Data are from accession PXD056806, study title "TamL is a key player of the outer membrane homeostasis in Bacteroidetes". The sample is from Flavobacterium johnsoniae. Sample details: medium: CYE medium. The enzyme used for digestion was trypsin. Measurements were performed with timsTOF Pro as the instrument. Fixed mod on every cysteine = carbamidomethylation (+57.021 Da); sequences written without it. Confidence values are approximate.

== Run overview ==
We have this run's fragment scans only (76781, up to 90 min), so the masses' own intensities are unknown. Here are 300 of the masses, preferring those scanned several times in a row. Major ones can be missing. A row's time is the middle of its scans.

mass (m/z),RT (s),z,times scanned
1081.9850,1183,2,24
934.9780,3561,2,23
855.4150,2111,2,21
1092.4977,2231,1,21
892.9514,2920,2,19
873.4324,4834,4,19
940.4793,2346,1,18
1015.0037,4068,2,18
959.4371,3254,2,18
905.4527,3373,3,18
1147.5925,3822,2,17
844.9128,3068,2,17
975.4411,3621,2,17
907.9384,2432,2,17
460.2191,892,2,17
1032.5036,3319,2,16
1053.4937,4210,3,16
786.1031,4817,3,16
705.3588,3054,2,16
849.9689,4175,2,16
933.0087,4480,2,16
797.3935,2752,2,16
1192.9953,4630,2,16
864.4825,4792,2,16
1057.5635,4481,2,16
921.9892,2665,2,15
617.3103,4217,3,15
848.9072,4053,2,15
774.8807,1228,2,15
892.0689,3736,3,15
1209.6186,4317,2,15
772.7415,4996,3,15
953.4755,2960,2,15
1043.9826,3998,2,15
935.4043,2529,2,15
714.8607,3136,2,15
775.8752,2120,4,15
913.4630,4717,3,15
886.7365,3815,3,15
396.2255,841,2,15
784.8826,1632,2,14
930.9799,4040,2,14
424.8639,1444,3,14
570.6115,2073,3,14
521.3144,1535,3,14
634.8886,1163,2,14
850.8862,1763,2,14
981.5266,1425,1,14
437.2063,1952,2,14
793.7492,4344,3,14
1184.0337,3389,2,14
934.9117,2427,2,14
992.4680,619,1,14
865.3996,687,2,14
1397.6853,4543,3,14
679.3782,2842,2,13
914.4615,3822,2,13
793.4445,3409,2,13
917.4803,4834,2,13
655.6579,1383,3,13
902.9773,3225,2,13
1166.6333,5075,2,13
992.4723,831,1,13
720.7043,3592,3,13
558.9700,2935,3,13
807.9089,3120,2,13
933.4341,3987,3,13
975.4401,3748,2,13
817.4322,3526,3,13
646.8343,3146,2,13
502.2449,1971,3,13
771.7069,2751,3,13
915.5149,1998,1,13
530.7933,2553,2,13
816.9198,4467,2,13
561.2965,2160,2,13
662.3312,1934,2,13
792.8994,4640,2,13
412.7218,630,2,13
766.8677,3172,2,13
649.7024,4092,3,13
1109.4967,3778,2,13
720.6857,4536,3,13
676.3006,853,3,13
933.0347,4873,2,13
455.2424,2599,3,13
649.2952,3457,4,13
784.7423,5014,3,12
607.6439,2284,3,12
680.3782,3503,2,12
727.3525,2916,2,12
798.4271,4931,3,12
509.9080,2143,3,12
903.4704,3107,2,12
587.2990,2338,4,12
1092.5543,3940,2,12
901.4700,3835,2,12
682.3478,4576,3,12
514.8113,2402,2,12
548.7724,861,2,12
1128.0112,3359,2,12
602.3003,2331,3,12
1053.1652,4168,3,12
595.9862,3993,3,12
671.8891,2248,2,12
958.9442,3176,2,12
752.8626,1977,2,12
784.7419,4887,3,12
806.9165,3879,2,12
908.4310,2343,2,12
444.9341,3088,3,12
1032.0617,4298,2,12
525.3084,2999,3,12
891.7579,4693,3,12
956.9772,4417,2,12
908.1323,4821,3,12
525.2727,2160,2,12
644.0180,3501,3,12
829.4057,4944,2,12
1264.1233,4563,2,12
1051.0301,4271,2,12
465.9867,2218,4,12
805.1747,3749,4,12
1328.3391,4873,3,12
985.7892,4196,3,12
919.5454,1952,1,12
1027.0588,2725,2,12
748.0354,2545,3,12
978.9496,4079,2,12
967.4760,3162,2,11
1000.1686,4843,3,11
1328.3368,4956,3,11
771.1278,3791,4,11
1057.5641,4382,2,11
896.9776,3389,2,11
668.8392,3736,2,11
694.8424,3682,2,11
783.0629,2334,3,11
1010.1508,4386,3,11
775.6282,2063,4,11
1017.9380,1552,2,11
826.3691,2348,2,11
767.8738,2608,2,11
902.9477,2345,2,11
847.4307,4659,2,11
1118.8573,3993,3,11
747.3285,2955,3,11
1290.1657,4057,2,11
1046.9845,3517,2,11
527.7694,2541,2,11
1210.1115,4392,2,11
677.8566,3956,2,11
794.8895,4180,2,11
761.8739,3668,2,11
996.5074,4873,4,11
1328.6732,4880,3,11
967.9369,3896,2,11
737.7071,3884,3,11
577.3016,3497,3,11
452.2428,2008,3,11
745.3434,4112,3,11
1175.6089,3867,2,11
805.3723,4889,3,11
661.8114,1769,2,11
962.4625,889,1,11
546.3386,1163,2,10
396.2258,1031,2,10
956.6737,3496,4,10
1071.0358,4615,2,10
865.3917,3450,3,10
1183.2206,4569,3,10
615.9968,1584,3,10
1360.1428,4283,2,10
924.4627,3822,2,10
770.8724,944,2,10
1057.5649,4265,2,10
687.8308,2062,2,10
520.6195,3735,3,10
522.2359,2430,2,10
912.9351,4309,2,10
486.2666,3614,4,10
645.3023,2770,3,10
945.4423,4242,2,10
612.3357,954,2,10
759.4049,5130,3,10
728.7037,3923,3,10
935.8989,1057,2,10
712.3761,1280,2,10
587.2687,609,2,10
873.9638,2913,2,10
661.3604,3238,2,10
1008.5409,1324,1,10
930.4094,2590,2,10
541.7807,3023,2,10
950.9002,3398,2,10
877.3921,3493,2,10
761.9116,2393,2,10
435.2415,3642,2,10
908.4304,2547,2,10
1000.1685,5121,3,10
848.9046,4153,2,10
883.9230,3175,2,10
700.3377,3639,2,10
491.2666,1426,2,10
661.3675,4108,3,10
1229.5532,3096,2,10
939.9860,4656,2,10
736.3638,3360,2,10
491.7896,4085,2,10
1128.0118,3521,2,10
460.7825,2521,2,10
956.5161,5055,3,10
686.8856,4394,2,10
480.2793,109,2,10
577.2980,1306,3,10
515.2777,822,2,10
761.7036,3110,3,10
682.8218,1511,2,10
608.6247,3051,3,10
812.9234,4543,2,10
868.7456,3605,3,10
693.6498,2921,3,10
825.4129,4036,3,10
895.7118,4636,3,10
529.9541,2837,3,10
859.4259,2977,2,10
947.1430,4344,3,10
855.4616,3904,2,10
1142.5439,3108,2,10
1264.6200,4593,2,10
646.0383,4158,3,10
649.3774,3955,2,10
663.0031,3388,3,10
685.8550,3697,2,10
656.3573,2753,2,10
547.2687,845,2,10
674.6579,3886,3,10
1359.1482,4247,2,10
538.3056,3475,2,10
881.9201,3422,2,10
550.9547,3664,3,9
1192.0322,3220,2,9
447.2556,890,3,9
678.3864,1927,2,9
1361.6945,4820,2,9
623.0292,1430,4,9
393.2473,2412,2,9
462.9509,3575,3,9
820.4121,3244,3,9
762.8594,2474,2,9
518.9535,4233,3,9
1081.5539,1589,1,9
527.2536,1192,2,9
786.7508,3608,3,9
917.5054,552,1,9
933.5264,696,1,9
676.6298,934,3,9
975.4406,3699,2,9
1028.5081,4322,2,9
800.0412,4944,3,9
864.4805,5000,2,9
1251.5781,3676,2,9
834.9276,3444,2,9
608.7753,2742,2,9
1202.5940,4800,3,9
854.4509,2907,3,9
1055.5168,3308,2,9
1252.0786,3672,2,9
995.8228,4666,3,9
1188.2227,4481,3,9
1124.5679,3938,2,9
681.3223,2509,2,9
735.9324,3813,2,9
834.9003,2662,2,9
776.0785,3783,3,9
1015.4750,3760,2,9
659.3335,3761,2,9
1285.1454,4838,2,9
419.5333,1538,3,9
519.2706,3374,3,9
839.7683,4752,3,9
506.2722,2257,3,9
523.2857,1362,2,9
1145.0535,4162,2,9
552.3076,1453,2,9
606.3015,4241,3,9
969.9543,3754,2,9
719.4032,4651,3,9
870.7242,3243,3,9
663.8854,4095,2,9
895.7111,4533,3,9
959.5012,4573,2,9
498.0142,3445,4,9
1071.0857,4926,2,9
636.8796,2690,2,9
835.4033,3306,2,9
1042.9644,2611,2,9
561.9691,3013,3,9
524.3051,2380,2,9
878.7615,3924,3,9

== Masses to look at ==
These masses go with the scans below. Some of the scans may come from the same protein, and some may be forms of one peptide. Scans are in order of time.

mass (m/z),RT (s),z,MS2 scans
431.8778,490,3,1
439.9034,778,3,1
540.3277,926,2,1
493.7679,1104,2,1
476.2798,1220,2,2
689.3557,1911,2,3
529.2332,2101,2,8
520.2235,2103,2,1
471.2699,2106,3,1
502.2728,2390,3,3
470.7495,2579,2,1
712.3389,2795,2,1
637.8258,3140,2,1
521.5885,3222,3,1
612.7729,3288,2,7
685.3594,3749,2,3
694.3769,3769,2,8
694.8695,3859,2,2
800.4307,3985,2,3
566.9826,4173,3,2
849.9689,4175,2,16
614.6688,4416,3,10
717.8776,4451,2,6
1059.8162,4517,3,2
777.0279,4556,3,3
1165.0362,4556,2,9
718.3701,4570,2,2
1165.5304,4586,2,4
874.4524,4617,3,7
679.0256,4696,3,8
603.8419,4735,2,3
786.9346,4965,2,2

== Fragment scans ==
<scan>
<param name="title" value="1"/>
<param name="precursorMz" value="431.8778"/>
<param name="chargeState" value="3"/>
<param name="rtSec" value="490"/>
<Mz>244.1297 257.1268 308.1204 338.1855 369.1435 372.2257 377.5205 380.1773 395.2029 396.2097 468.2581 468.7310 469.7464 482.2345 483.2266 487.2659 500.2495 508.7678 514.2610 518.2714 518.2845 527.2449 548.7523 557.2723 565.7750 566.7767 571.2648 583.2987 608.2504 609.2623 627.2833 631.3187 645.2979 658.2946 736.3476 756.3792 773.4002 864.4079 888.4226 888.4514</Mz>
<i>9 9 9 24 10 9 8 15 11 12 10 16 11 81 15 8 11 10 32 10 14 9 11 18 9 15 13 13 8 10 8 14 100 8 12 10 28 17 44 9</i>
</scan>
Best candidate: YNKDKYSGYR
Estimated confidence: 99%
Alternatives: none found
Assignments: 244.1297 [int. KD]; 338.1855 [y2]; 372.2257 [int. KDK]; 395.2029 [y3]; 482.2345 [y4]; 500.2495 [y8-NH3^2+]; 508.7678 [y8^2+]; 557.2723 [y9-NH3^2+]; 565.7750 [y9^2+]; 627.2833 [y5-H2O]; 631.3187 [b5-H2O]; 645.2979 [y5]; 756.3792 [y6-NH3]; 773.4002 [y6]; 888.4226 [y7]

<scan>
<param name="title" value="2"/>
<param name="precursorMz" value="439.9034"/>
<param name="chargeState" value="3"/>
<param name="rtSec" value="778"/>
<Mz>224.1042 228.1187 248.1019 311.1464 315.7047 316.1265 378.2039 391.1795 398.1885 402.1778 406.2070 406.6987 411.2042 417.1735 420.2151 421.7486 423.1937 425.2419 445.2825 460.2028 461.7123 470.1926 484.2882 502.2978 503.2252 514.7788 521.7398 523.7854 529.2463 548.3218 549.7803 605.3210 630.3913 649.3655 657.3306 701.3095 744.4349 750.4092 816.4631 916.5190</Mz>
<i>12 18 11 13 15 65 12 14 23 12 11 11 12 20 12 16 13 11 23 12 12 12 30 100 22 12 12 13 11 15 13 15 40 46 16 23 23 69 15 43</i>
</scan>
Best candidate: NT[Dehydrated]GFTANKGGQIK
Estimated confidence: 85%
Alternatives: none found
Assignments: 315.7047 [y6^2+]; 402.1778 [b4]; 445.2825 [y4]; 502.2978 [y5]; 503.2252 [b5]; 523.7854 [y10-NH3^2+]; 630.3913 [y6]; 744.4349 [y7]; 916.5190 [y9]

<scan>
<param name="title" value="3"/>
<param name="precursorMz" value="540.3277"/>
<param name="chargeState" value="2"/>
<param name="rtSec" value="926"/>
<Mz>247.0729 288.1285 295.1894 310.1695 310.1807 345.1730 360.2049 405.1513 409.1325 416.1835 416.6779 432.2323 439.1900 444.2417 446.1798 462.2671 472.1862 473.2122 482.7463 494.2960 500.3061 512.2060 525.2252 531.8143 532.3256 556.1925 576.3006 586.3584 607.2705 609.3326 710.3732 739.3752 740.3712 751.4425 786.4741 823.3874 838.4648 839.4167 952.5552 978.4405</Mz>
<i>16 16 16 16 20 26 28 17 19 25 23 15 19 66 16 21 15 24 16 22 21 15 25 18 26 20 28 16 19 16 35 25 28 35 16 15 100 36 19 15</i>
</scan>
Best candidate: KISEKVTFK
Estimated confidence: 95%
Alternatives: none found
Assignments: 494.2960 [y4]; 531.8143 [precursor-NH3^2+]; 586.3584 [b5]; 751.4425 [y6]; 786.4741 [b7]; 838.4648 [y7]

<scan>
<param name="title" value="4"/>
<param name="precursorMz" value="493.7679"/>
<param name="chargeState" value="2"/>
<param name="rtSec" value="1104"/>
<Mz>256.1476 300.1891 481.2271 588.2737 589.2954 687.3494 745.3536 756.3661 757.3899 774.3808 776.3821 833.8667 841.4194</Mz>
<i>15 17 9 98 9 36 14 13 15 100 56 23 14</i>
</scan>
Best candidate: LVSVSDNPR
Estimated confidence: 80%
Alternatives: none found
Assignments: 300.1891 [b3]; 588.2737 [y5]; 687.3494 [y6]; 756.3661 [y7-H2O]; 774.3808 [y7]

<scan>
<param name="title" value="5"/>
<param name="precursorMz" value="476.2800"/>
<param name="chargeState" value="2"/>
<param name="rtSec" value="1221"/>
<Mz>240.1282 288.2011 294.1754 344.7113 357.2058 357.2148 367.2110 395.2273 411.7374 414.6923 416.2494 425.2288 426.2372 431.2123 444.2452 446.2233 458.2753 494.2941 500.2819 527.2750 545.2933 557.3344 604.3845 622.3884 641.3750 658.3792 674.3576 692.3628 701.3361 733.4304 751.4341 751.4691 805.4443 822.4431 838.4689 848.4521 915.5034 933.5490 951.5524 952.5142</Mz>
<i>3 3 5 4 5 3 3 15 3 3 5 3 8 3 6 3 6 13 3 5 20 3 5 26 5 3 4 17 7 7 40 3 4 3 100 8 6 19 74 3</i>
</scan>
Compared with scan 3, the neutral mass is about 128.10 Da lighter. Recurring here: that scan's y4, y6 and y7. Moved by the same mass: that scan's b7 to 658.3792 (b6 here).
Best candidate: ISEKVTFK
Estimated confidence: 99%
Alternatives: none found
Assignments: 294.1754 [y2]; 357.2148 [int. EKV]; 367.2110 [y6-H2O^2+]; 395.2273 [y3]; 444.2452 [int. SEKV]; 494.2941 [y4]; 557.3344 [b5]; 604.3845 [y5-H2O]; 622.3884 [y5]; 658.3792 [b6]; 733.4304 [y6-H2O]; 751.4341 [y6]; 805.4443 [b7]; 838.4689 [y7]; 951.5524 [precursor]

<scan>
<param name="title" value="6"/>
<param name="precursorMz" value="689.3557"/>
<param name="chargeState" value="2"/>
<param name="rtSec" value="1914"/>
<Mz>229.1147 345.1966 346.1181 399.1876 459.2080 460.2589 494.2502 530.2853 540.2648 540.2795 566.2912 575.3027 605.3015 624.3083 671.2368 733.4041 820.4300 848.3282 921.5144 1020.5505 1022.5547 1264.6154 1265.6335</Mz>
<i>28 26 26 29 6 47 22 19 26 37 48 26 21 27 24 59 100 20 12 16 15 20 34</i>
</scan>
Best candidate: LDETVSKMEAVR
Estimated confidence: 99%
Alternatives: none found
Assignments: 229.1147 [b2]; 459.2080 [b4]; 460.2589 [y8^2+]; 540.2648 [b5-H2O]; 566.2912 [y10-H2O^2+]; 575.3027 [y10^2+]; 605.3015 [y5]; 624.3083 [y11-NH3^2+]; 733.4041 [y6]; 820.4300 [y7]; 1020.5505 [y9]; 1264.6154 [y11]

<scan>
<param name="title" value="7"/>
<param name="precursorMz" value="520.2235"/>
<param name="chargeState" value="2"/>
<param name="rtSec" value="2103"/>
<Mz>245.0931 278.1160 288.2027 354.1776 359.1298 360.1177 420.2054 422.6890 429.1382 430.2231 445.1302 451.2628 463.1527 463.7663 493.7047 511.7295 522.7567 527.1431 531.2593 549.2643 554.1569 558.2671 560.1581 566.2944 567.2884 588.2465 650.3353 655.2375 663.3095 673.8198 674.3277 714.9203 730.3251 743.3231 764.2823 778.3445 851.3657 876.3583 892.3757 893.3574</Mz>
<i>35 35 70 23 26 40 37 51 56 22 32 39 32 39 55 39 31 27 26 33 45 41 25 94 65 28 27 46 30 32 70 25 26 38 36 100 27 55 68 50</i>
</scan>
Best candidate: FD[Dehydrated]DNDYLR
Estimated confidence: 85%
Alternatives: FDD[Dehydrated]NDYLR, probability 5%
Too few site-determining ions to place the modification firmly.
Assignments, assuming the first: 245.0931 [b2]; 288.2027 [y2]; 360.1177 [b3]; 451.2628 [y3]; 549.2643 [y4-NH3]; 566.2944 [y4]; 663.3095 [y5-NH3]; 778.3445 [y6-NH3]; 892.3757 [y7]

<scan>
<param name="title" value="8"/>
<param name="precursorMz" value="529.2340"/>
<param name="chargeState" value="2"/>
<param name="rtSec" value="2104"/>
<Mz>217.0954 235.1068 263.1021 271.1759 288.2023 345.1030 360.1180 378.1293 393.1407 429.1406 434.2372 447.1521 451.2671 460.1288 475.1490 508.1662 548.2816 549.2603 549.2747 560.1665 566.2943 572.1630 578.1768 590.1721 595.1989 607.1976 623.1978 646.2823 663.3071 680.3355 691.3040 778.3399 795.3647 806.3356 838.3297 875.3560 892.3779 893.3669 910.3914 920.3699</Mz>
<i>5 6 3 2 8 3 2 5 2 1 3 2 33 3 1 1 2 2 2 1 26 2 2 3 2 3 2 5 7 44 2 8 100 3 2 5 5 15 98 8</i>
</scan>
Compared with scan 7, this peptide measures about 18.02 Da heavier. The peaks in common include scan 7's y2, y3 and y4. Shifted by that mass: scan 7's b3 to 378.1293, y7 to 910.3914.
Best candidate: FDDNDYLR
Estimated confidence: 99%
Alternatives: none found
Assignments: 235.1068 [a2]; 263.1021 [b2]; 271.1759 [y2-NH3]; 288.2023 [y2]; 345.1030 [int. DDN]; 360.1180 [b3-H2O]; 378.1293 [b3]; 393.1407 [int. NDY]; 434.2372 [y3-NH3]; 451.2671 [y3]; 460.1288 [int. DDND]; 475.1490 [b4-NH3]; 508.1662 [int. DNDY]; 548.2816 [y4-H2O]; 549.2603 [y4-NH3]; 566.2943 [y4]; 590.1721 [b5-NH3]; 607.1976 [b5]; 663.3071 [y5-NH3]; 680.3355 [y5]; 778.3399 [y6-NH3]; 795.3647 [y6]; 892.3779 [y7-H2O]; 893.3669 [y7-NH3]; 910.3914 [y7]

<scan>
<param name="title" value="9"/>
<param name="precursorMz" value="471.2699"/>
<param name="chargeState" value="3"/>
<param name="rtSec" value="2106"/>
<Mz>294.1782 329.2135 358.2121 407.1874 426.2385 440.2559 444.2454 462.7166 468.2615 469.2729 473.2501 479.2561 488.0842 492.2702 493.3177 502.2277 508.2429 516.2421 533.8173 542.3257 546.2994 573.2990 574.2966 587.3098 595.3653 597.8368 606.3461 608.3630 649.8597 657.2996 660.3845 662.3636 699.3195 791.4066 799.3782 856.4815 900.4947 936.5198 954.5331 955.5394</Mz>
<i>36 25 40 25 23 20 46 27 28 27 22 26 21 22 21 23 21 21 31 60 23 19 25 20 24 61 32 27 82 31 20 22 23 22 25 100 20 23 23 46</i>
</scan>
Best candidate: ISEKVTFKNAFK
Estimated confidence: 90%
Alternatives: none found
Assignments: 294.1782 [y2]; 329.2135 [int. KVT]; 444.2454 [int. SEKV]; 479.2561 [y4]; 606.3461 [y10^2+]; 649.8597 [y11^2+]; 936.5198 [y8-H2O]; 954.5331 [y8]

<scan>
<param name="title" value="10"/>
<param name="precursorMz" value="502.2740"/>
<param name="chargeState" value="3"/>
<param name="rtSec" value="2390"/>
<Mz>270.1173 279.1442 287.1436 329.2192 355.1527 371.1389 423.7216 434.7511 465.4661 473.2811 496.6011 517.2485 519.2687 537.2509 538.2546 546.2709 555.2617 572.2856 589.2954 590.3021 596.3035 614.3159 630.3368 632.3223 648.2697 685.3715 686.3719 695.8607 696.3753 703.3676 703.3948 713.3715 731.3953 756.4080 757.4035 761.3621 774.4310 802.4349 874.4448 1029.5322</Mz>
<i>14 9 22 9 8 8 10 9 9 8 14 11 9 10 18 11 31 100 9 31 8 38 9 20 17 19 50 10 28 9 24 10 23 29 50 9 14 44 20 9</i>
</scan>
Best candidate: SKLESSVAITT[Dehydrated]MGAK
Estimated confidence: 20%
Alternatives: SKLESSVAIT[Dehydrated]TMGAK, probability 20%
Too few site-determining ions to place the modification firmly.
Assignments, assuming the first: 287.1436 [y6-NH3^2+]; 329.2192 [b3]; 496.6011 [precursor-NH3^3+]; 572.2856 [y6-H2O]; 590.3021 [y6]; 614.3159 [b6-H2O]; 632.3223 [b6]; 685.3715 [y7-H2O]; 703.3676 [y7]; 713.3715 [b7-H2O]; 731.3953 [b7]; 756.4080 [y8-H2O]; 757.4035 [y8-NH3]; 774.4310 [y8]; 802.4349 [b8]; 1029.5322 [y11-H2O]

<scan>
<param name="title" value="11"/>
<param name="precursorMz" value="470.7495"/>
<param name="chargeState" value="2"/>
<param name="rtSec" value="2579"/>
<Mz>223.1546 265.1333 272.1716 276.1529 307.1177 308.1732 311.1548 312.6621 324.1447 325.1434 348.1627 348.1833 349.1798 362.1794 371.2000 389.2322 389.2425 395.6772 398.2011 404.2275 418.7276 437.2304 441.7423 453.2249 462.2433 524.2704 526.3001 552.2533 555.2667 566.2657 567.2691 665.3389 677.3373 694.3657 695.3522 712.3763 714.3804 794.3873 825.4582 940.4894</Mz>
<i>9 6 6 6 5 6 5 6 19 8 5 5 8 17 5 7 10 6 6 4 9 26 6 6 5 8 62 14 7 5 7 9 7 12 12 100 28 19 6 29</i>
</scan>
Best candidate: DLWHIEK
Estimated confidence: 99%
Alternatives: none found
Assignments: 276.1529 [y2]; 324.1447 [int. WH]; 348.1833 [y5-NH3^2+]; 389.2425 [y3]; 404.2275 [y6-H2O^2+]; 437.2304 [int. LWH]; 462.2433 [precursor-NH3^2+]; 526.3001 [y4]; 552.2533 [b4]; 665.3389 [b5]; 694.3657 [y5-H2O]; 695.3522 [y5-NH3]; 712.3763 [y5]; 794.3873 [b6]; 825.4582 [y6]; 940.4894 [precursor]

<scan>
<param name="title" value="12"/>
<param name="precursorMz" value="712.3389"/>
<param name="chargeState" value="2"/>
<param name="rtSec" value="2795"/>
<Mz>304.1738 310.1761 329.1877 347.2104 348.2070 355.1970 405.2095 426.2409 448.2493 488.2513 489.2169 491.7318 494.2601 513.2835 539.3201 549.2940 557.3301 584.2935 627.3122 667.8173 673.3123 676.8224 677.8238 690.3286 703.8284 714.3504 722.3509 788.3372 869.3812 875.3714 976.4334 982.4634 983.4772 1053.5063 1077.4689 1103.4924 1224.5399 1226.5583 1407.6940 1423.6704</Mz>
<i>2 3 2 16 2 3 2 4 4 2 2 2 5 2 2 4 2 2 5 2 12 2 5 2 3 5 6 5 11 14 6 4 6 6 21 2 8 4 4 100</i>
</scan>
Best candidate: AKFTTSDYGMFR
Estimated confidence: 99%
Alternatives: none found
Assignments: 347.2104 [b3]; 448.2493 [b4]; 549.2940 [b5]; 667.8173 [y11-H2O^2+]; 673.3123 [y5]; 676.8224 [y11^2+]; 703.8284 [precursor-NH3^2+]; 788.3372 [y6]; 875.3714 [y7]; 976.4334 [y8]; 1077.4689 [y9]; 1224.5399 [y10]; 1423.6704 [precursor]

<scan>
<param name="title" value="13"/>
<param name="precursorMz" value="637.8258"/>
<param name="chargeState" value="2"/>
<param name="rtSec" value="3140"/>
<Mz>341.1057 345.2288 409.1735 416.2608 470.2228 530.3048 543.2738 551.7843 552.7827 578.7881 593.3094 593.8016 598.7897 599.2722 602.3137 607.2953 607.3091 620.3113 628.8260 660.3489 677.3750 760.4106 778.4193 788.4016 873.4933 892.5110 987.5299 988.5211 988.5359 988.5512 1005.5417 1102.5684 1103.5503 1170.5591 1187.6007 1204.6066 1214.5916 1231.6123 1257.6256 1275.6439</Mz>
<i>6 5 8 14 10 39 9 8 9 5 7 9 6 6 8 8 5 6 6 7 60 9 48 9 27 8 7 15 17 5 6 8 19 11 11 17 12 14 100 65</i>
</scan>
Best candidate: ATD[Dehydrated]NLTFNAGLR
Estimated confidence: 50%
Alternatives: AT[Dehydrated]DNLTFNAGLR, probability 25%
Too few site-determining ions to place the modification firmly.
Assignments, assuming the first: 345.2288 [y3]; 416.2608 [y4]; 530.3048 [y5]; 543.2738 [y10-NH3^2+]; 551.7843 [y10^2+]; 593.3094 [y11-H2O^2+]; 593.8016 [y11-NH3^2+]; 602.3137 [y11^2+]; 628.8260 [precursor-H2O^2+]; 660.3489 [y6-NH3]; 677.3750 [y6]; 760.4106 [y7-H2O]; 778.4193 [y7]; 873.4933 [y8-H2O]; 987.5299 [y9-H2O]; 988.5211 [y9-NH3]; 1005.5417 [y9]; 1102.5684 [y10]

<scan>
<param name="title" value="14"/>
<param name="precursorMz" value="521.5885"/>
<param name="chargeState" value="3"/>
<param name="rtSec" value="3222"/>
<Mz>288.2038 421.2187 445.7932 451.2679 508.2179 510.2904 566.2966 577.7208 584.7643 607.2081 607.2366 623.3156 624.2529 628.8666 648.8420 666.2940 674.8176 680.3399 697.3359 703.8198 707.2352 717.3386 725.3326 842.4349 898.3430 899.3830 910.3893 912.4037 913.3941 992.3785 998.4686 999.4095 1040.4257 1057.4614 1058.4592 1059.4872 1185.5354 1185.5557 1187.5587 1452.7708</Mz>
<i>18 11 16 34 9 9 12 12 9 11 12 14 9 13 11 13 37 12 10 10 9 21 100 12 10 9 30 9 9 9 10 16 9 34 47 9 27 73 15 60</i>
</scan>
Relative to scan 8, the neutral mass is about 505.29 Da heavier. Shared peaks include that scan's y2, y3, y4, y5 and y7.
Best candidate: ITYKFDDNDYLR
Estimated confidence: 99%
Alternatives: none found
Assignments: 288.2038 [y2]; 451.2679 [y3]; 566.2966 [y4]; 584.7643 [y9-NH3^2+]; 666.2940 [y10-NH3^2+]; 674.8176 [y10^2+]; 680.3399 [y5]; 725.3326 [y11^2+]; 910.3893 [y7]; 1040.4257 [y8-NH3]; 1057.4614 [y8]; 1185.5557 [y9]

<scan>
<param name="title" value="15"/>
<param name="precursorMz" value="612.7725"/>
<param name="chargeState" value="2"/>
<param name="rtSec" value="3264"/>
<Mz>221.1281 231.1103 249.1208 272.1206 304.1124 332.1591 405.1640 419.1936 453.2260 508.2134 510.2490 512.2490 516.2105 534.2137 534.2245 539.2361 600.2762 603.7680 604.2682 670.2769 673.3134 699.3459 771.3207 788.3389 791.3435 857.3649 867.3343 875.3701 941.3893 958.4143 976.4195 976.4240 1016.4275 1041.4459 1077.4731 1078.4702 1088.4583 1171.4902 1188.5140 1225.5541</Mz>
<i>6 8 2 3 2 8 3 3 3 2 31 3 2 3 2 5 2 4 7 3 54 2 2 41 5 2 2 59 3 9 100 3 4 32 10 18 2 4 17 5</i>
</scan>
Compared with scan 12, this peptide measures about 199.13 Da lighter. Recurring here: that scan's y5, y6, y7, y8 and y9. Shifted by that mass: that scan's b4 to 249.1208 (b2 here).
Best candidate: FTTSDYGMFR
Estimated confidence: 99%
Alternatives: none found
Assignments: 221.1281 [a2]; 231.1103 [b2-H2O]; 249.1208 [b2]; 304.1124 [int. TSD]; 332.1591 [b3-H2O]; 405.1640 [int. TTSD]; 419.1936 [b4-H2O]; 453.2260 [y3]; 510.2490 [y4]; 534.2245 [b5-H2O]; 539.2361 [y9^2+]; 603.7680 [precursor-H2O^2+]; 673.3134 [y5]; 788.3389 [y6]; 857.3649 [y7-H2O]; 875.3701 [y7]; 958.4143 [y8-H2O]; 976.4195 [y8]; 1077.4731 [y9]

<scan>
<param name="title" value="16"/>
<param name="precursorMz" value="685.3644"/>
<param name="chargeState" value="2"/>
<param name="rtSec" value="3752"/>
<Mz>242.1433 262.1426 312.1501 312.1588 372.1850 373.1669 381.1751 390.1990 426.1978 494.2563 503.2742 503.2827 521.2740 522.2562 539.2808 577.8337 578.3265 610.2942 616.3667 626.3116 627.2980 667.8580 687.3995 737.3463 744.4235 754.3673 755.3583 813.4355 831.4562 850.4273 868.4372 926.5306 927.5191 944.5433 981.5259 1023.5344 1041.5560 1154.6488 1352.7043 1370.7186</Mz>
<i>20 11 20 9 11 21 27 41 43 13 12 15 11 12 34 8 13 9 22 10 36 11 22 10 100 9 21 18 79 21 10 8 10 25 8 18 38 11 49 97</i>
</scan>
Best candidate: T[Dehydrated]DLNLSGALIQDK
Estimated confidence: 55%
Alternatives: TD[Dehydrated]LNLSGALIQDK, probability 30%
Too few site-determining ions to place the modification firmly.
Assignments, assuming the first: 262.1426 [y2]; 312.1588 [b3]; 372.1850 [y3-H2O]; 373.1669 [y3-NH3]; 390.1990 [y3]; 426.1978 [b4]; 503.2827 [y4]; 521.2740 [b5-H2O]; 522.2562 [b5-NH3]; 539.2808 [b5]; 577.8337 [y11-NH3^2+]; 616.3667 [y5]; 626.3116 [b6]; 687.3995 [y6]; 737.3463 [b8-NH3]; 744.4235 [y7]; 754.3673 [b8]; 813.4355 [y8-H2O]; 831.4562 [y8]; 850.4273 [b9-NH3]; 926.5306 [y9-H2O]; 927.5191 [y9-NH3]; 944.5433 [y9]; 1041.5560 [y10-NH3]; 1154.6488 [y11-NH3]

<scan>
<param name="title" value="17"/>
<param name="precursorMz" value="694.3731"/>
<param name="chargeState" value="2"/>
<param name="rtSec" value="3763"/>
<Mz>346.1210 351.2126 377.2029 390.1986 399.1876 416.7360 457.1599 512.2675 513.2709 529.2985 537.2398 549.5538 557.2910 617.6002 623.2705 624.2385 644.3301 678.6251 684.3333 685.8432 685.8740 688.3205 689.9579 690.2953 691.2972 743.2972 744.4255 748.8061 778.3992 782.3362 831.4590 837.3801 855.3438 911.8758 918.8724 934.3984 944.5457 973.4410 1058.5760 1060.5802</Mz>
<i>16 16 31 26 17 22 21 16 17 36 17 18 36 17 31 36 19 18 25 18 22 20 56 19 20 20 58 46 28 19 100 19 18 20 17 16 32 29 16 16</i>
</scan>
Best candidate: TDLNLSGALIQDK
Estimated confidence: 90%
Alternatives: none found
Assignments: 390.1986 [y3]; 529.2985 [a5]; 557.2910 [b5]; 644.3301 [b6]; 684.3333 [b7-NH3]; 685.8740 [precursor-NH3^2+]; 744.4255 [y7]; 831.4590 [y8]; 944.5457 [y9]; 1058.5760 [y10]

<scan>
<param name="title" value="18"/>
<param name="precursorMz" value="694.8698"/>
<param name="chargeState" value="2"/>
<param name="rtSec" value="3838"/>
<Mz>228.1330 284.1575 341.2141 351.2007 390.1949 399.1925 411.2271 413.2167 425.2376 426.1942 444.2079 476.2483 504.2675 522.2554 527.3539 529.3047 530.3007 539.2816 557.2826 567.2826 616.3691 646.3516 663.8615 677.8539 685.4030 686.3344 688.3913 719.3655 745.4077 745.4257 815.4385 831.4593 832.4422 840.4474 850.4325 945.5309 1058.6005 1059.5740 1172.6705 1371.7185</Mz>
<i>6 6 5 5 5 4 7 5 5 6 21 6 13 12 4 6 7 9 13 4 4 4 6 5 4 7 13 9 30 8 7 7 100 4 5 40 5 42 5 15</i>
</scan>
Compared with scan 17, this peptide measures about 0.99 Da heavier. The peaks in common include scan 17's b5. Moved by the same mass: that scan's y7 to 745.4077, y8 to 832.4422, y9 to 945.5309, y10 to 1059.5740.
Best candidate: TDLNLSGALIQ[Deamidated]DK
Estimated confidence: 85%
Alternatives: none found
Assignments: 228.1330 [int. LN]; 426.1942 [b4-H2O]; 444.2079 [b4]; 504.2675 [y4]; 539.2816 [b5-H2O]; 557.2826 [b5]; 688.3913 [y6]; 745.4077 [y7]; 832.4422 [y8]; 945.5309 [y9]; 1059.5740 [y10]; 1172.6705 [y11]

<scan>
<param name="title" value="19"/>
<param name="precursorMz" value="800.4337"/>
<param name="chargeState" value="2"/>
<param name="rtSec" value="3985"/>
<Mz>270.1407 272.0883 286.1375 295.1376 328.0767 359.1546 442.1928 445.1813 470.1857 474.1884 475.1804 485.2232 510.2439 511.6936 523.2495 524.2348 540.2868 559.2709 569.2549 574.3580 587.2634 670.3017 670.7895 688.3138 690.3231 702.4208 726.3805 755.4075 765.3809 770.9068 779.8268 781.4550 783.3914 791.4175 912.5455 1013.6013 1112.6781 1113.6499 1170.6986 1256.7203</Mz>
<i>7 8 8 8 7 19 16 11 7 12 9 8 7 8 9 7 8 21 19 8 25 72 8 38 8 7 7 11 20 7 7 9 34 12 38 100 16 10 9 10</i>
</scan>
Best candidate: LDDSGVTIPGANVTLK
Estimated confidence: 90%
Alternatives: none found
Assignments: 359.1546 [int. DSGV]; 470.1857 [b5-H2O]; 559.2709 [a6]; 569.2549 [b6-H2O]; 574.3580 [y5]; 587.2634 [b6]; 670.3017 [b7-H2O]; 688.3138 [b7]; 702.4208 [y7]; 781.4550 [y8-H2O]; 783.3914 [b8-H2O]; 791.4175 [precursor-H2O^2+]; 912.5455 [y9]; 1013.6013 [y10]; 1112.6781 [y11]; 1256.7203 [y13]

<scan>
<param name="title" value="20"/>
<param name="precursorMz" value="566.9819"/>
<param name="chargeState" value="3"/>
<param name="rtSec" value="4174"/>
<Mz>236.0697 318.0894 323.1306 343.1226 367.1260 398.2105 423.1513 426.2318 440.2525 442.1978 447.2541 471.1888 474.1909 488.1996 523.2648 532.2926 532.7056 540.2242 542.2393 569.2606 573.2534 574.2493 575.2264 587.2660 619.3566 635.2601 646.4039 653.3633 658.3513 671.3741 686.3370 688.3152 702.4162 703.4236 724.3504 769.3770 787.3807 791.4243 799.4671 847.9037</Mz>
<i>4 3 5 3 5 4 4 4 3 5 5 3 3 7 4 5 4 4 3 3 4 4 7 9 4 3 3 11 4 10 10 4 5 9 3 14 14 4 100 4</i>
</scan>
Compared with scan 19, this peptide measures about 99.07 Da heavier. Shared peaks include that scan's y7. Moved by the same mass: that scan's b6 to 686.3370 (b7 here), b7 to 787.3807 (b8 here).
Best candidate: VLDDSGVTIPGANVTLK
Estimated confidence: 90%
Alternatives: none found
Assignments: 569.2606 [b6-H2O]; 587.2660 [b6]; 686.3370 [b7]; 702.4162 [y7]; 769.3770 [b8-H2O]; 787.3807 [b8]; 791.4243 [y16-H2O^2+]; 799.4671 [y8]

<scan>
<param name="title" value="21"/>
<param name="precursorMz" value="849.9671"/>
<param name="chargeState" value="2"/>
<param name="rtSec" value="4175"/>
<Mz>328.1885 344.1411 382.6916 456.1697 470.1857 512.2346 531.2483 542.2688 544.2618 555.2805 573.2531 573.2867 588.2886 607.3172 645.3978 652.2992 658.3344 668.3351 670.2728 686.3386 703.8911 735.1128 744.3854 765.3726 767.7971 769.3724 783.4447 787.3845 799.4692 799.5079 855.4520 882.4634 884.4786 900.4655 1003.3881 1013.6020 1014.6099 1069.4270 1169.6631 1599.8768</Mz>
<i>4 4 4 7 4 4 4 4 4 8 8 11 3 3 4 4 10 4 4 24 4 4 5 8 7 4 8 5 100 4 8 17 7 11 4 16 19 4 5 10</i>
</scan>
Same neutral mass as scan 20, in a different charge state and at about the same time. Shared peaks include scan 20's b7, b8 and y8.
Best candidate: VLDDSGVTIPGANVTLK
Estimated confidence: 90%
Alternatives: none found
Assignments: 328.1885 [b3]; 512.2346 [b5-H2O]; 645.3978 [y6]; 668.3351 [b7-H2O]; 686.3386 [b7]; 769.3724 [b8-H2O]; 787.3845 [b8]; 799.4692 [y8]; 882.4634 [b9-H2O]; 900.4655 [b9]; 1013.6020 [y10]; 1014.6099 [y10 M+1]; 1599.8768 [y16]

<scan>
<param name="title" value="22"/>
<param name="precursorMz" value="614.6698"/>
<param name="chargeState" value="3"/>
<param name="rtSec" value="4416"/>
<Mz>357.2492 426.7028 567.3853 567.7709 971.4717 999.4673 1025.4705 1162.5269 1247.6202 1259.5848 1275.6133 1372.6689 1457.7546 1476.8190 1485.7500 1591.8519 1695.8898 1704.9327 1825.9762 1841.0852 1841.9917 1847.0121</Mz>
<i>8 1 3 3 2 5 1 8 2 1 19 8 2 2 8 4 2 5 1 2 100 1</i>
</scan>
Best candidate: HLDDRNTFYLPIPLK
Estimated confidence: 99%
Alternatives: none found
Assignments: 357.2492 [y3]; 426.7028 [b7^2+]; 567.3853 [y5]; 971.4717 [a8]; 999.4673 [b8]; 1162.5269 [b9]; 1247.6202 [a10]; 1275.6133 [b10]; 1372.6689 [b11]; 1457.7546 [a12]; 1476.8190 [y12]; 1485.7500 [b12]; 1591.8519 [y13]; 1695.8898 [b14]; 1704.9327 [y14]; 1841.9917 [precursor]

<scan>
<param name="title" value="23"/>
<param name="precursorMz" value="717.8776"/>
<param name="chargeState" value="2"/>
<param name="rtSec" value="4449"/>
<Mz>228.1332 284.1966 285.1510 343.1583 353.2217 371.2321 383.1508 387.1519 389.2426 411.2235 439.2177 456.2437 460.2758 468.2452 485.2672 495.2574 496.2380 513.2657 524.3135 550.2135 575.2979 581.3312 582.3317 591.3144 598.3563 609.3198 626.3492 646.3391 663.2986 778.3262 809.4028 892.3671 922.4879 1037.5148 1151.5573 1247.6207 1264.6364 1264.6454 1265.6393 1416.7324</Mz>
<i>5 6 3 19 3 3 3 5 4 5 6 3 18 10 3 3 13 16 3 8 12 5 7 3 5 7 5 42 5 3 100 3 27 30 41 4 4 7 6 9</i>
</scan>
Best candidate: GLLNDIYADAEIK
Estimated confidence: 99%
Alternatives: none found
Assignments: 228.1332 [int. LN]; 284.1966 [b3]; 343.1583 [int. LND]; 371.2321 [y3-H2O]; 387.1519 [int. ADAE]; 389.2426 [y3]; 456.2437 [int. LLND]; 460.2758 [y4]; 495.2574 [b5-H2O]; 496.2380 [b5-NH3]; 513.2657 [b5]; 575.2979 [y5]; 598.3563 [a6]; 609.3198 [b6-NH3]; 626.3492 [b6]; 646.3391 [y6]; 809.4028 [y7]; 922.4879 [y8]; 1037.5148 [y9]; 1151.5573 [y10]; 1247.6207 [y11-NH3]; 1264.6454 [y11]; 1265.6393 [y11 M+1]

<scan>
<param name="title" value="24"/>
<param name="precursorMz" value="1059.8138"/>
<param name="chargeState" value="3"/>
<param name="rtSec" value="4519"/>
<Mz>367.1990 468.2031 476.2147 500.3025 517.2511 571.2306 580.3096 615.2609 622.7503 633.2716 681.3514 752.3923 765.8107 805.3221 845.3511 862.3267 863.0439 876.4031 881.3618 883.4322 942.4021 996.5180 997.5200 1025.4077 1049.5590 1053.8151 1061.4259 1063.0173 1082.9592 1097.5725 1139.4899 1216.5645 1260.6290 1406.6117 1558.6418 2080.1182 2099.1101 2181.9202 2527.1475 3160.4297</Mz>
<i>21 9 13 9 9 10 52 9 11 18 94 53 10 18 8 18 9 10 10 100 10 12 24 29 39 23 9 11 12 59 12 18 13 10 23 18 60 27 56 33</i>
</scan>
Best candidate: STVTDEN[Deamidated]GGYSFSNVEAGTYTIMATNVGYK
Estimated confidence: 85%
Alternatives: none found
Assignments: 367.1990 [y3]; 580.3096 [y5]; 615.2609 [b6-H2O]; 633.2716 [b6]; 681.3514 [y6]; 752.3923 [y7]; 805.3221 [b8]; 883.4322 [y8]; 996.5180 [y9]; 1025.4077 [b10]; 1053.8151 [precursor-H2O^3+]; 1097.5725 [y10]; 1260.6290 [y11]; 2181.9202 [b21]; 2527.1475 [y24-H2O]

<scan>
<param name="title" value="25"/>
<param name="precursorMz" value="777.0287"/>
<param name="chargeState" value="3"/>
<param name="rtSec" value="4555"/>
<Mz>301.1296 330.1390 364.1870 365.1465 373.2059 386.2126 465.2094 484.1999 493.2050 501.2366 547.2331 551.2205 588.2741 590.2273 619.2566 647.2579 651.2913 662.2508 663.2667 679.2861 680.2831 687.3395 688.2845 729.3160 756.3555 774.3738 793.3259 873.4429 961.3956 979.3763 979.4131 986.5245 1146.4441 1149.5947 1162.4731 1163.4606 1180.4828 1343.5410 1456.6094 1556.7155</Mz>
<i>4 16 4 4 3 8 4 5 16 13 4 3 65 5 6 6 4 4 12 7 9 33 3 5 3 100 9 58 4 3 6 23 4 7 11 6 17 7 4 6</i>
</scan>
Best candidate: SNQYWNWNSYLVSVSDNPR
Estimated confidence: 99%
Alternatives: none found
Assignments: 301.1296 [int. WN]; 330.1390 [b3]; 364.1870 [int. SYL]; 365.1465 [int. NSY]; 373.2059 [int. VSVS]; 386.2126 [y3]; 465.2094 [a4]; 493.2050 [b4]; 501.2366 [y4]; 551.2205 [int. WNSY]; 588.2741 [y5]; 651.2913 [a5]; 662.2508 [b5-NH3]; 679.2861 [b5]; 687.3395 [y6]; 756.3555 [y7-H2O]; 774.3738 [y7]; 793.3259 [b6]; 873.4429 [y8]; 961.3956 [b7-H2O]; 979.4131 [b7]; 986.5245 [y9]; 1149.5947 [y10]; 1162.4731 [b9-H2O]; 1163.4606 [b9-NH3]; 1180.4828 [b9]; 1343.5410 [b10]; 1456.6094 [b11]

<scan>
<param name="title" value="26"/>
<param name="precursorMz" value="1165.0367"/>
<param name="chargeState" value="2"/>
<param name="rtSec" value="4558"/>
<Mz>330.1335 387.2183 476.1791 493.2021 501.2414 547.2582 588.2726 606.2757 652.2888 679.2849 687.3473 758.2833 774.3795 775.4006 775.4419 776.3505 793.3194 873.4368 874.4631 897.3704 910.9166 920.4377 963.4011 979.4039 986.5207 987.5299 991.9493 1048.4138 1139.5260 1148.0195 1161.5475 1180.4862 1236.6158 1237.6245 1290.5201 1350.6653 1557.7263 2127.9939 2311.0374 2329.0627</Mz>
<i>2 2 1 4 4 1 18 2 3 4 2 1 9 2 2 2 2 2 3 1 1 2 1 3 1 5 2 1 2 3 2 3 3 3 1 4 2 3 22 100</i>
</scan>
The same neutral mass as scan 25, in a different charge state and at about the same time. Recurring here: scan 25's b7, b9, y4, y5, y6, y7, y8 and y9.
Best candidate: SNQYWNWNSYLVSVSDNPR
Estimated confidence: 99%
Alternatives: none found
Assignments: 476.1791 [b4-NH3]; 493.2021 [b4]; 501.2414 [y4]; 588.2726 [y5]; 679.2849 [b5]; 687.3473 [y6]; 774.3795 [y7]; 793.3194 [b6]; 873.4368 [y8]; 979.4039 [b7]; 986.5207 [y9]; 991.9493 [y16-NH3^2+]; 1180.4862 [b9]; 1236.6158 [y11]; 1237.6245 [y11 M+1]; 1350.6653 [y12]; 2127.9939 [y17]; 2329.0627 [precursor]

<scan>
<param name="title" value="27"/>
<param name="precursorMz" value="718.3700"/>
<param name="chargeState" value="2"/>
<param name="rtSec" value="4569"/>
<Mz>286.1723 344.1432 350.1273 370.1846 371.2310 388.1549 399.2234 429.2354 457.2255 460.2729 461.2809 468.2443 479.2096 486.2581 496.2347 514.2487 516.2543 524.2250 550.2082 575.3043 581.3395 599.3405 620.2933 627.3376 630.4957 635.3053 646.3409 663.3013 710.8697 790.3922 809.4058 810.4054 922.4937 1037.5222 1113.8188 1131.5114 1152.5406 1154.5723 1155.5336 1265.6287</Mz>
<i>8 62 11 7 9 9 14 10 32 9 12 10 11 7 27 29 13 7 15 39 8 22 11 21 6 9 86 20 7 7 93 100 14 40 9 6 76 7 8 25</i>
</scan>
Against scan 23, this peptide measures about 0.98 Da heavier. The peaks in common include that scan's y4, y5, y6, y7, y8 and y9. Moved by the same mass: scan 23's b5 to 514.2487, b6 to 627.3376, y10 to 1152.5406, y11 to 1265.6287.
Best candidate: GLLN[Deamidated]DIYADAEIK
Estimated confidence: 99%
Alternatives: none found
Assignments: 344.1432 [int. LN[Deamidated]D]; 371.2310 [y3-H2O]; 399.2234 [b4]; 460.2729 [y4]; 486.2581 [a5]; 496.2347 [b5-H2O]; 514.2487 [b5]; 575.3043 [y5]; 599.3405 [a6]; 627.3376 [b6]; 646.3409 [y6]; 790.3922 [b7]; 809.4058 [y7]; 922.4937 [y8]; 1037.5222 [y9]; 1152.5406 [y10]; 1265.6287 [y11]

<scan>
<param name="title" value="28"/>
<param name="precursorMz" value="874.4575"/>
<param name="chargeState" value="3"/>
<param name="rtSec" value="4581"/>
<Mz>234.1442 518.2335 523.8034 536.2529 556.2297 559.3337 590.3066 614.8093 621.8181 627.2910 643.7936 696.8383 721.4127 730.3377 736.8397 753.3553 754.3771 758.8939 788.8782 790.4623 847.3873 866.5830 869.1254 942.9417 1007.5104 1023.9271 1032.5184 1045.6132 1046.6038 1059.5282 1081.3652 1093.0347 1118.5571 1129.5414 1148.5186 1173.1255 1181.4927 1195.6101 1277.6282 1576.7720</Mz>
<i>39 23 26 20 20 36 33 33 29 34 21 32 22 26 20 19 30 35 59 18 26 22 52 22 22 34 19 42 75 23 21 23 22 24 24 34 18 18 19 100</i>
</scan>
Best candidate: MEAVRGGSASIFANNAPGGIINFISK
Estimated confidence: 90%
Alternatives: none found
Assignments: 234.1442 [y2]; 627.2910 [b6-NH3]; 721.4127 [y6]; 753.3553 [b15^2+]; 788.8782 [b16^2+]; 1007.5104 [b21^2+]; 1045.6132 [y10]; 1059.5282 [b11]; 1129.5414 [b23-NH3^2+]; 1277.6282 [b13]; 1576.7720 [b16]

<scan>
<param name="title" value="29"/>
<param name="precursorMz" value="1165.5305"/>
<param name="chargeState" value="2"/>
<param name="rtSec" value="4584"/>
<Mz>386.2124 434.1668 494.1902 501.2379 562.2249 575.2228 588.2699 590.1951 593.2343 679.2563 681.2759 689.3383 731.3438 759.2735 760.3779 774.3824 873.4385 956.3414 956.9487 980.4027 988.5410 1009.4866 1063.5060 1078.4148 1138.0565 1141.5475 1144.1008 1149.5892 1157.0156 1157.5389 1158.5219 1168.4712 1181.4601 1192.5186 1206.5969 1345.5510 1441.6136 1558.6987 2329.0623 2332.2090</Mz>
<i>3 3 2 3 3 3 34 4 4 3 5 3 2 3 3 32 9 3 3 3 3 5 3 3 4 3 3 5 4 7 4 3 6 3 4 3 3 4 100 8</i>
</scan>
Best candidate: SN[Deamidated]QYWNWNSYLVSVSDNPR
Estimated confidence: 50%
Alternatives: SNQ[Deamidated]YWNWNSYLVSVSDNPR, probability 35%
Too few site-determining ions to place the modification firmly.
Assignments, assuming the first: 386.2124 [y3]; 494.1902 [b4]; 501.2379 [y4]; 588.2699 [y5]; 593.2343 [int. N[Deamidated]QYW]; 774.3824 [y7]; 873.4385 [y8]; 980.4027 [b7]; 1149.5892 [y10]; 1157.0156 [precursor-NH3^2+]; 1181.4601 [b9]

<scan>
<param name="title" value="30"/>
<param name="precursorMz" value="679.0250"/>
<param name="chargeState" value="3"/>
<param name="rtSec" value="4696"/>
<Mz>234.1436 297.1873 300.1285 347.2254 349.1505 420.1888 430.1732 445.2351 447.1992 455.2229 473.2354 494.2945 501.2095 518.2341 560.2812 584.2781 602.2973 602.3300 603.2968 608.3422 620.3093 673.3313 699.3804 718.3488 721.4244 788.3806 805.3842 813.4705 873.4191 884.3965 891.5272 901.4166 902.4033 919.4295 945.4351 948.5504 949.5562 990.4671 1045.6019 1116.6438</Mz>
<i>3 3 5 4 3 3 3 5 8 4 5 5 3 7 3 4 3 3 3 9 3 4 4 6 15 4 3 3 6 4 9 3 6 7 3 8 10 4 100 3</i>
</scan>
Compared with scan 28, this peptide measures about 586.30 Da lighter. The peaks in common include scan 28's y2, y6 and y10. Moved by the same mass: scan 28's b11 to 473.2354 (b6 here), b16 to 990.4671 (b11 here).
Best candidate: GGSASIFANNAPGGIINFISK
Estimated confidence: 99%
Alternatives: none found
Assignments: 234.1436 [y2]; 300.1285 [int. ANN]; 347.2254 [y3]; 447.1992 [int. FANN]; 455.2229 [b6-H2O]; 473.2354 [b6]; 494.2945 [y4]; 602.2973 [b7-H2O]; 608.3422 [y5]; 620.3093 [b7]; 673.3313 [b8-H2O]; 699.3804 [y14-H2O^2+]; 721.4244 [y6]; 805.3842 [b9]; 891.5272 [y8]; 901.4166 [b10-H2O]; 902.4033 [b10-NH3]; 919.4295 [b10]; 948.5504 [y9]; 949.5562 [y9 M+1]; 990.4671 [b11]; 1045.6019 [y10]; 1116.6438 [y11]

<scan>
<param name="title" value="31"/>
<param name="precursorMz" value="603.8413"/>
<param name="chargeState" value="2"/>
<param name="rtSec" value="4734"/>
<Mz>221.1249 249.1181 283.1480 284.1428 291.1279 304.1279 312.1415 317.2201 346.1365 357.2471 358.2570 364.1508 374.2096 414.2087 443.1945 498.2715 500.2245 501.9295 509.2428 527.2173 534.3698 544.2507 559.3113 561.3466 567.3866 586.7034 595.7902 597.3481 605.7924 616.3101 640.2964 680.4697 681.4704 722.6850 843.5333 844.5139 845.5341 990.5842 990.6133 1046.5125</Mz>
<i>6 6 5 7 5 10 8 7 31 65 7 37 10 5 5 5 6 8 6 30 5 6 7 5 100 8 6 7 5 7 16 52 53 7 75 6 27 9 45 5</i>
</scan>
Relative to scan 22, this peptide measures about 635.32 Da lighter. Shared peaks include that scan's y3 and y5. Moved by the same mass: scan 22's b8 to 364.1508 (b3 here), b9 to 527.2173 (b4 here), b10 to 640.2964 (b5 here).
Best candidate: N[Deamidated]TFYLPIPLK
Estimated confidence: 98%
Alternatives: none found
Assignments: 346.1365 [b3-H2O]; 357.2471 [y3]; 364.1508 [b3]; 374.2096 [int. YLP]; 527.2173 [b4]; 567.3866 [y5]; 640.2964 [b5]; 680.4697 [y6]; 843.5333 [y7]; 990.6133 [y8]

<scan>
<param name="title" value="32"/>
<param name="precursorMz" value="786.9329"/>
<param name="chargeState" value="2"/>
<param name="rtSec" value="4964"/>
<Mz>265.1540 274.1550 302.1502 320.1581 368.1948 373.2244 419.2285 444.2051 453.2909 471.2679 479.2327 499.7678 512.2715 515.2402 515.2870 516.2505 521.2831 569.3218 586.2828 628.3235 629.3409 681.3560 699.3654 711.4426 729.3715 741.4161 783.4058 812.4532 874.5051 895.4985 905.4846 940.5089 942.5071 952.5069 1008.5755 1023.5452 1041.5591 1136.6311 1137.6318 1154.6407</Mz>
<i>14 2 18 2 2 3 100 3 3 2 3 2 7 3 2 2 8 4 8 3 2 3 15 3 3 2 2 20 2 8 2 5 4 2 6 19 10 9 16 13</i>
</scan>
Best candidate: APSSTAALLQTIPGFV
Estimated confidence: 99%
Alternatives: none found
Assignments: 265.1540 [y2]; 302.1502 [int. PGF]; 419.2285 [y4]; 444.2051 [b5]; 515.2402 [b6]; 586.2828 [b7]; 681.3560 [b8-H2O]; 699.3654 [b8]; 812.4532 [b9]; 874.5051 [y8]; 940.5089 [b10]; 1023.5452 [b11-H2O]; 1041.5591 [b11]; 1136.6311 [b12-H2O]; 1154.6407 [b12]

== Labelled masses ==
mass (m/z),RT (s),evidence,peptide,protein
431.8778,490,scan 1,YNKDKYSGYR,"Outer membrane receptor proteins, mostly Fe transport (A0A1M5H4G5)"
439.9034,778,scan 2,NT[Dehydrated]GFTANKGGQIK,"Outer membrane receptor proteins, mostly Fe transport (A0A1M5H4G5)"
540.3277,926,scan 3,KISEKVTFK,"Outer membrane receptor proteins, mostly Fe transport (A0A1M5H4G5)"
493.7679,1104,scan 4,LVSVSDNPR (uncertain),"Outer membrane receptor proteins, mostly Fe transport (A0A1M5H4G5), if the peptide is right"
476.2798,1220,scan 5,ISEKVTFK,"Outer membrane receptor proteins, mostly Fe transport (A0A1M5H4G5)"
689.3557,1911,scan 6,LDETVSKMEAVR,"Outer membrane receptor proteins, mostly Fe transport (A0A1M5H4G5)"
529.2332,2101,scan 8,FDDNDYLR,"Outer membrane receptor proteins, mostly Fe transport (A0A1M5H4G5)"
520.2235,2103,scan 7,FD[Dehydrated]DNDYLR (site uncertain),"Outer membrane receptor proteins, mostly Fe transport (A0A1M5H4G5)"
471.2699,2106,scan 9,ISEKVTFKNAFK,"Outer membrane receptor proteins, mostly Fe transport (A0A1M5H4G5)"
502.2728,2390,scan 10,SKLESSVAITT[Dehydrated]MGAK (only a guess),"Outer membrane receptor proteins, mostly Fe transport (A0A1M5H4G5), if the peptide is right"
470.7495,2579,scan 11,DLWHIEK,"Outer membrane receptor proteins, mostly Fe transport (A0A1M5H4G5)"
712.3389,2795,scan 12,AKFTTSDYGMFR,"Outer membrane receptor proteins, mostly Fe transport (A0A1M5H4G5)"
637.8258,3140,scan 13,ATD[Dehydrated]NLTFNAGLR (uncertain),"Outer membrane receptor proteins, mostly Fe transport (A0A1M5H4G5), if the peptide is right"
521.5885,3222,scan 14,ITYKFDDNDYLR,"Outer membrane receptor proteins, mostly Fe transport (A0A1M5H4G5)"
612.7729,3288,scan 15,FTTSDYGMFR,"Outer membrane receptor proteins, mostly Fe transport (A0A1M5H4G5)"
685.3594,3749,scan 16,T[Dehydrated]DLNLSGALIQDK (site uncertain),"Outer membrane receptor proteins, mostly Fe transport (A0A1M5H4G5)"
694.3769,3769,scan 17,TDLNLSGALIQDK,"Outer membrane receptor proteins, mostly Fe transport (A0A1M5H4G5)"
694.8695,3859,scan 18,TDLNLSGALIQ[Deamidated]DK,"Outer membrane receptor proteins, mostly Fe transport (A0A1M5H4G5)"
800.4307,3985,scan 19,LDDSGVTIPGANVTLK,"Outer membrane receptor proteins, mostly Fe transport (A0A1M5H4G5)"
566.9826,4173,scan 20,VLDDSGVTIPGANVTLK,"Outer membrane receptor proteins, mostly Fe transport (A0A1M5H4G5)"
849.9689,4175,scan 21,VLDDSGVTIPGANVTLK,"Outer membrane receptor proteins, mostly Fe transport (A0A1M5H4G5)"
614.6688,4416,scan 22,HLDDRNTFYLPIPLK,"Outer membrane receptor proteins, mostly Fe transport (A0A1M5H4G5)"
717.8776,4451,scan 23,GLLNDIYADAEIK,"Outer membrane receptor proteins, mostly Fe transport (A0A1M5H4G5)"
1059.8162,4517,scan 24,STVTDEN[Deamidated]GGYSFSNVEAGTYTIMATNVGYK,"Outer membrane receptor proteins, mostly Fe transport (A0A1M5H4G5)"
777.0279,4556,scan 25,SNQYWNWNSYLVSVSDNPR,"Outer membrane receptor proteins, mostly Fe transport (A0A1M5H4G5)"
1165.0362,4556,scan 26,SNQYWNWNSYLVSVSDNPR,"Outer membrane receptor proteins, mostly Fe transport (A0A1M5H4G5)"
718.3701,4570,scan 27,GLLN[Deamidated]DIYADAEIK,"Outer membrane receptor proteins, mostly Fe transport (A0A1M5H4G5)"
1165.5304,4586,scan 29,SN[Deamidated]QYWNWNSYLVSVSDNPR (site uncertain),"Outer membrane receptor proteins, mostly Fe transport (A0A1M5H4G5)"
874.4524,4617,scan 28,MEAVRGGSASIFANNAPGGIINFISK,"Outer membrane receptor proteins, mostly Fe transport (A0A1M5H4G5)"
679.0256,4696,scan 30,GGSASIFANNAPGGIINFISK,"Outer membrane receptor proteins, mostly Fe transport (A0A1M5H4G5)"
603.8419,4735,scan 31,N[Deamidated]TFYLPIPLK,"Outer membrane receptor proteins, mostly Fe transport (A0A1M5H4G5)"
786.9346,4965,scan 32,APSSTAALLQTIPGFV,"Outer membrane receptor proteins, mostly Fe transport (A0A1M5H4G5)"

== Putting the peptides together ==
- Scans 1, 2, 3, 5, 6, 7, 8, 9, 11, 12, 14, 15, 16, 17, 18, 19, 20, 21, 22, 23, 24, 25, 26, 27, 28, 29, 30, 31 and 32: 22 peptides of Outer membrane receptor proteins, mostly Fe transport (SAMN05444388_101690, A0A1M5H4G5). These scans cover residues 36-52, 57-86, 146-161, 213-245, 255-279, 296-308, 311-322, 327-341, 400-412, 468-474, 505-523, 555-567 and 580-589 of its 879 residues. Scans 4, 10 and 13 may belong here too.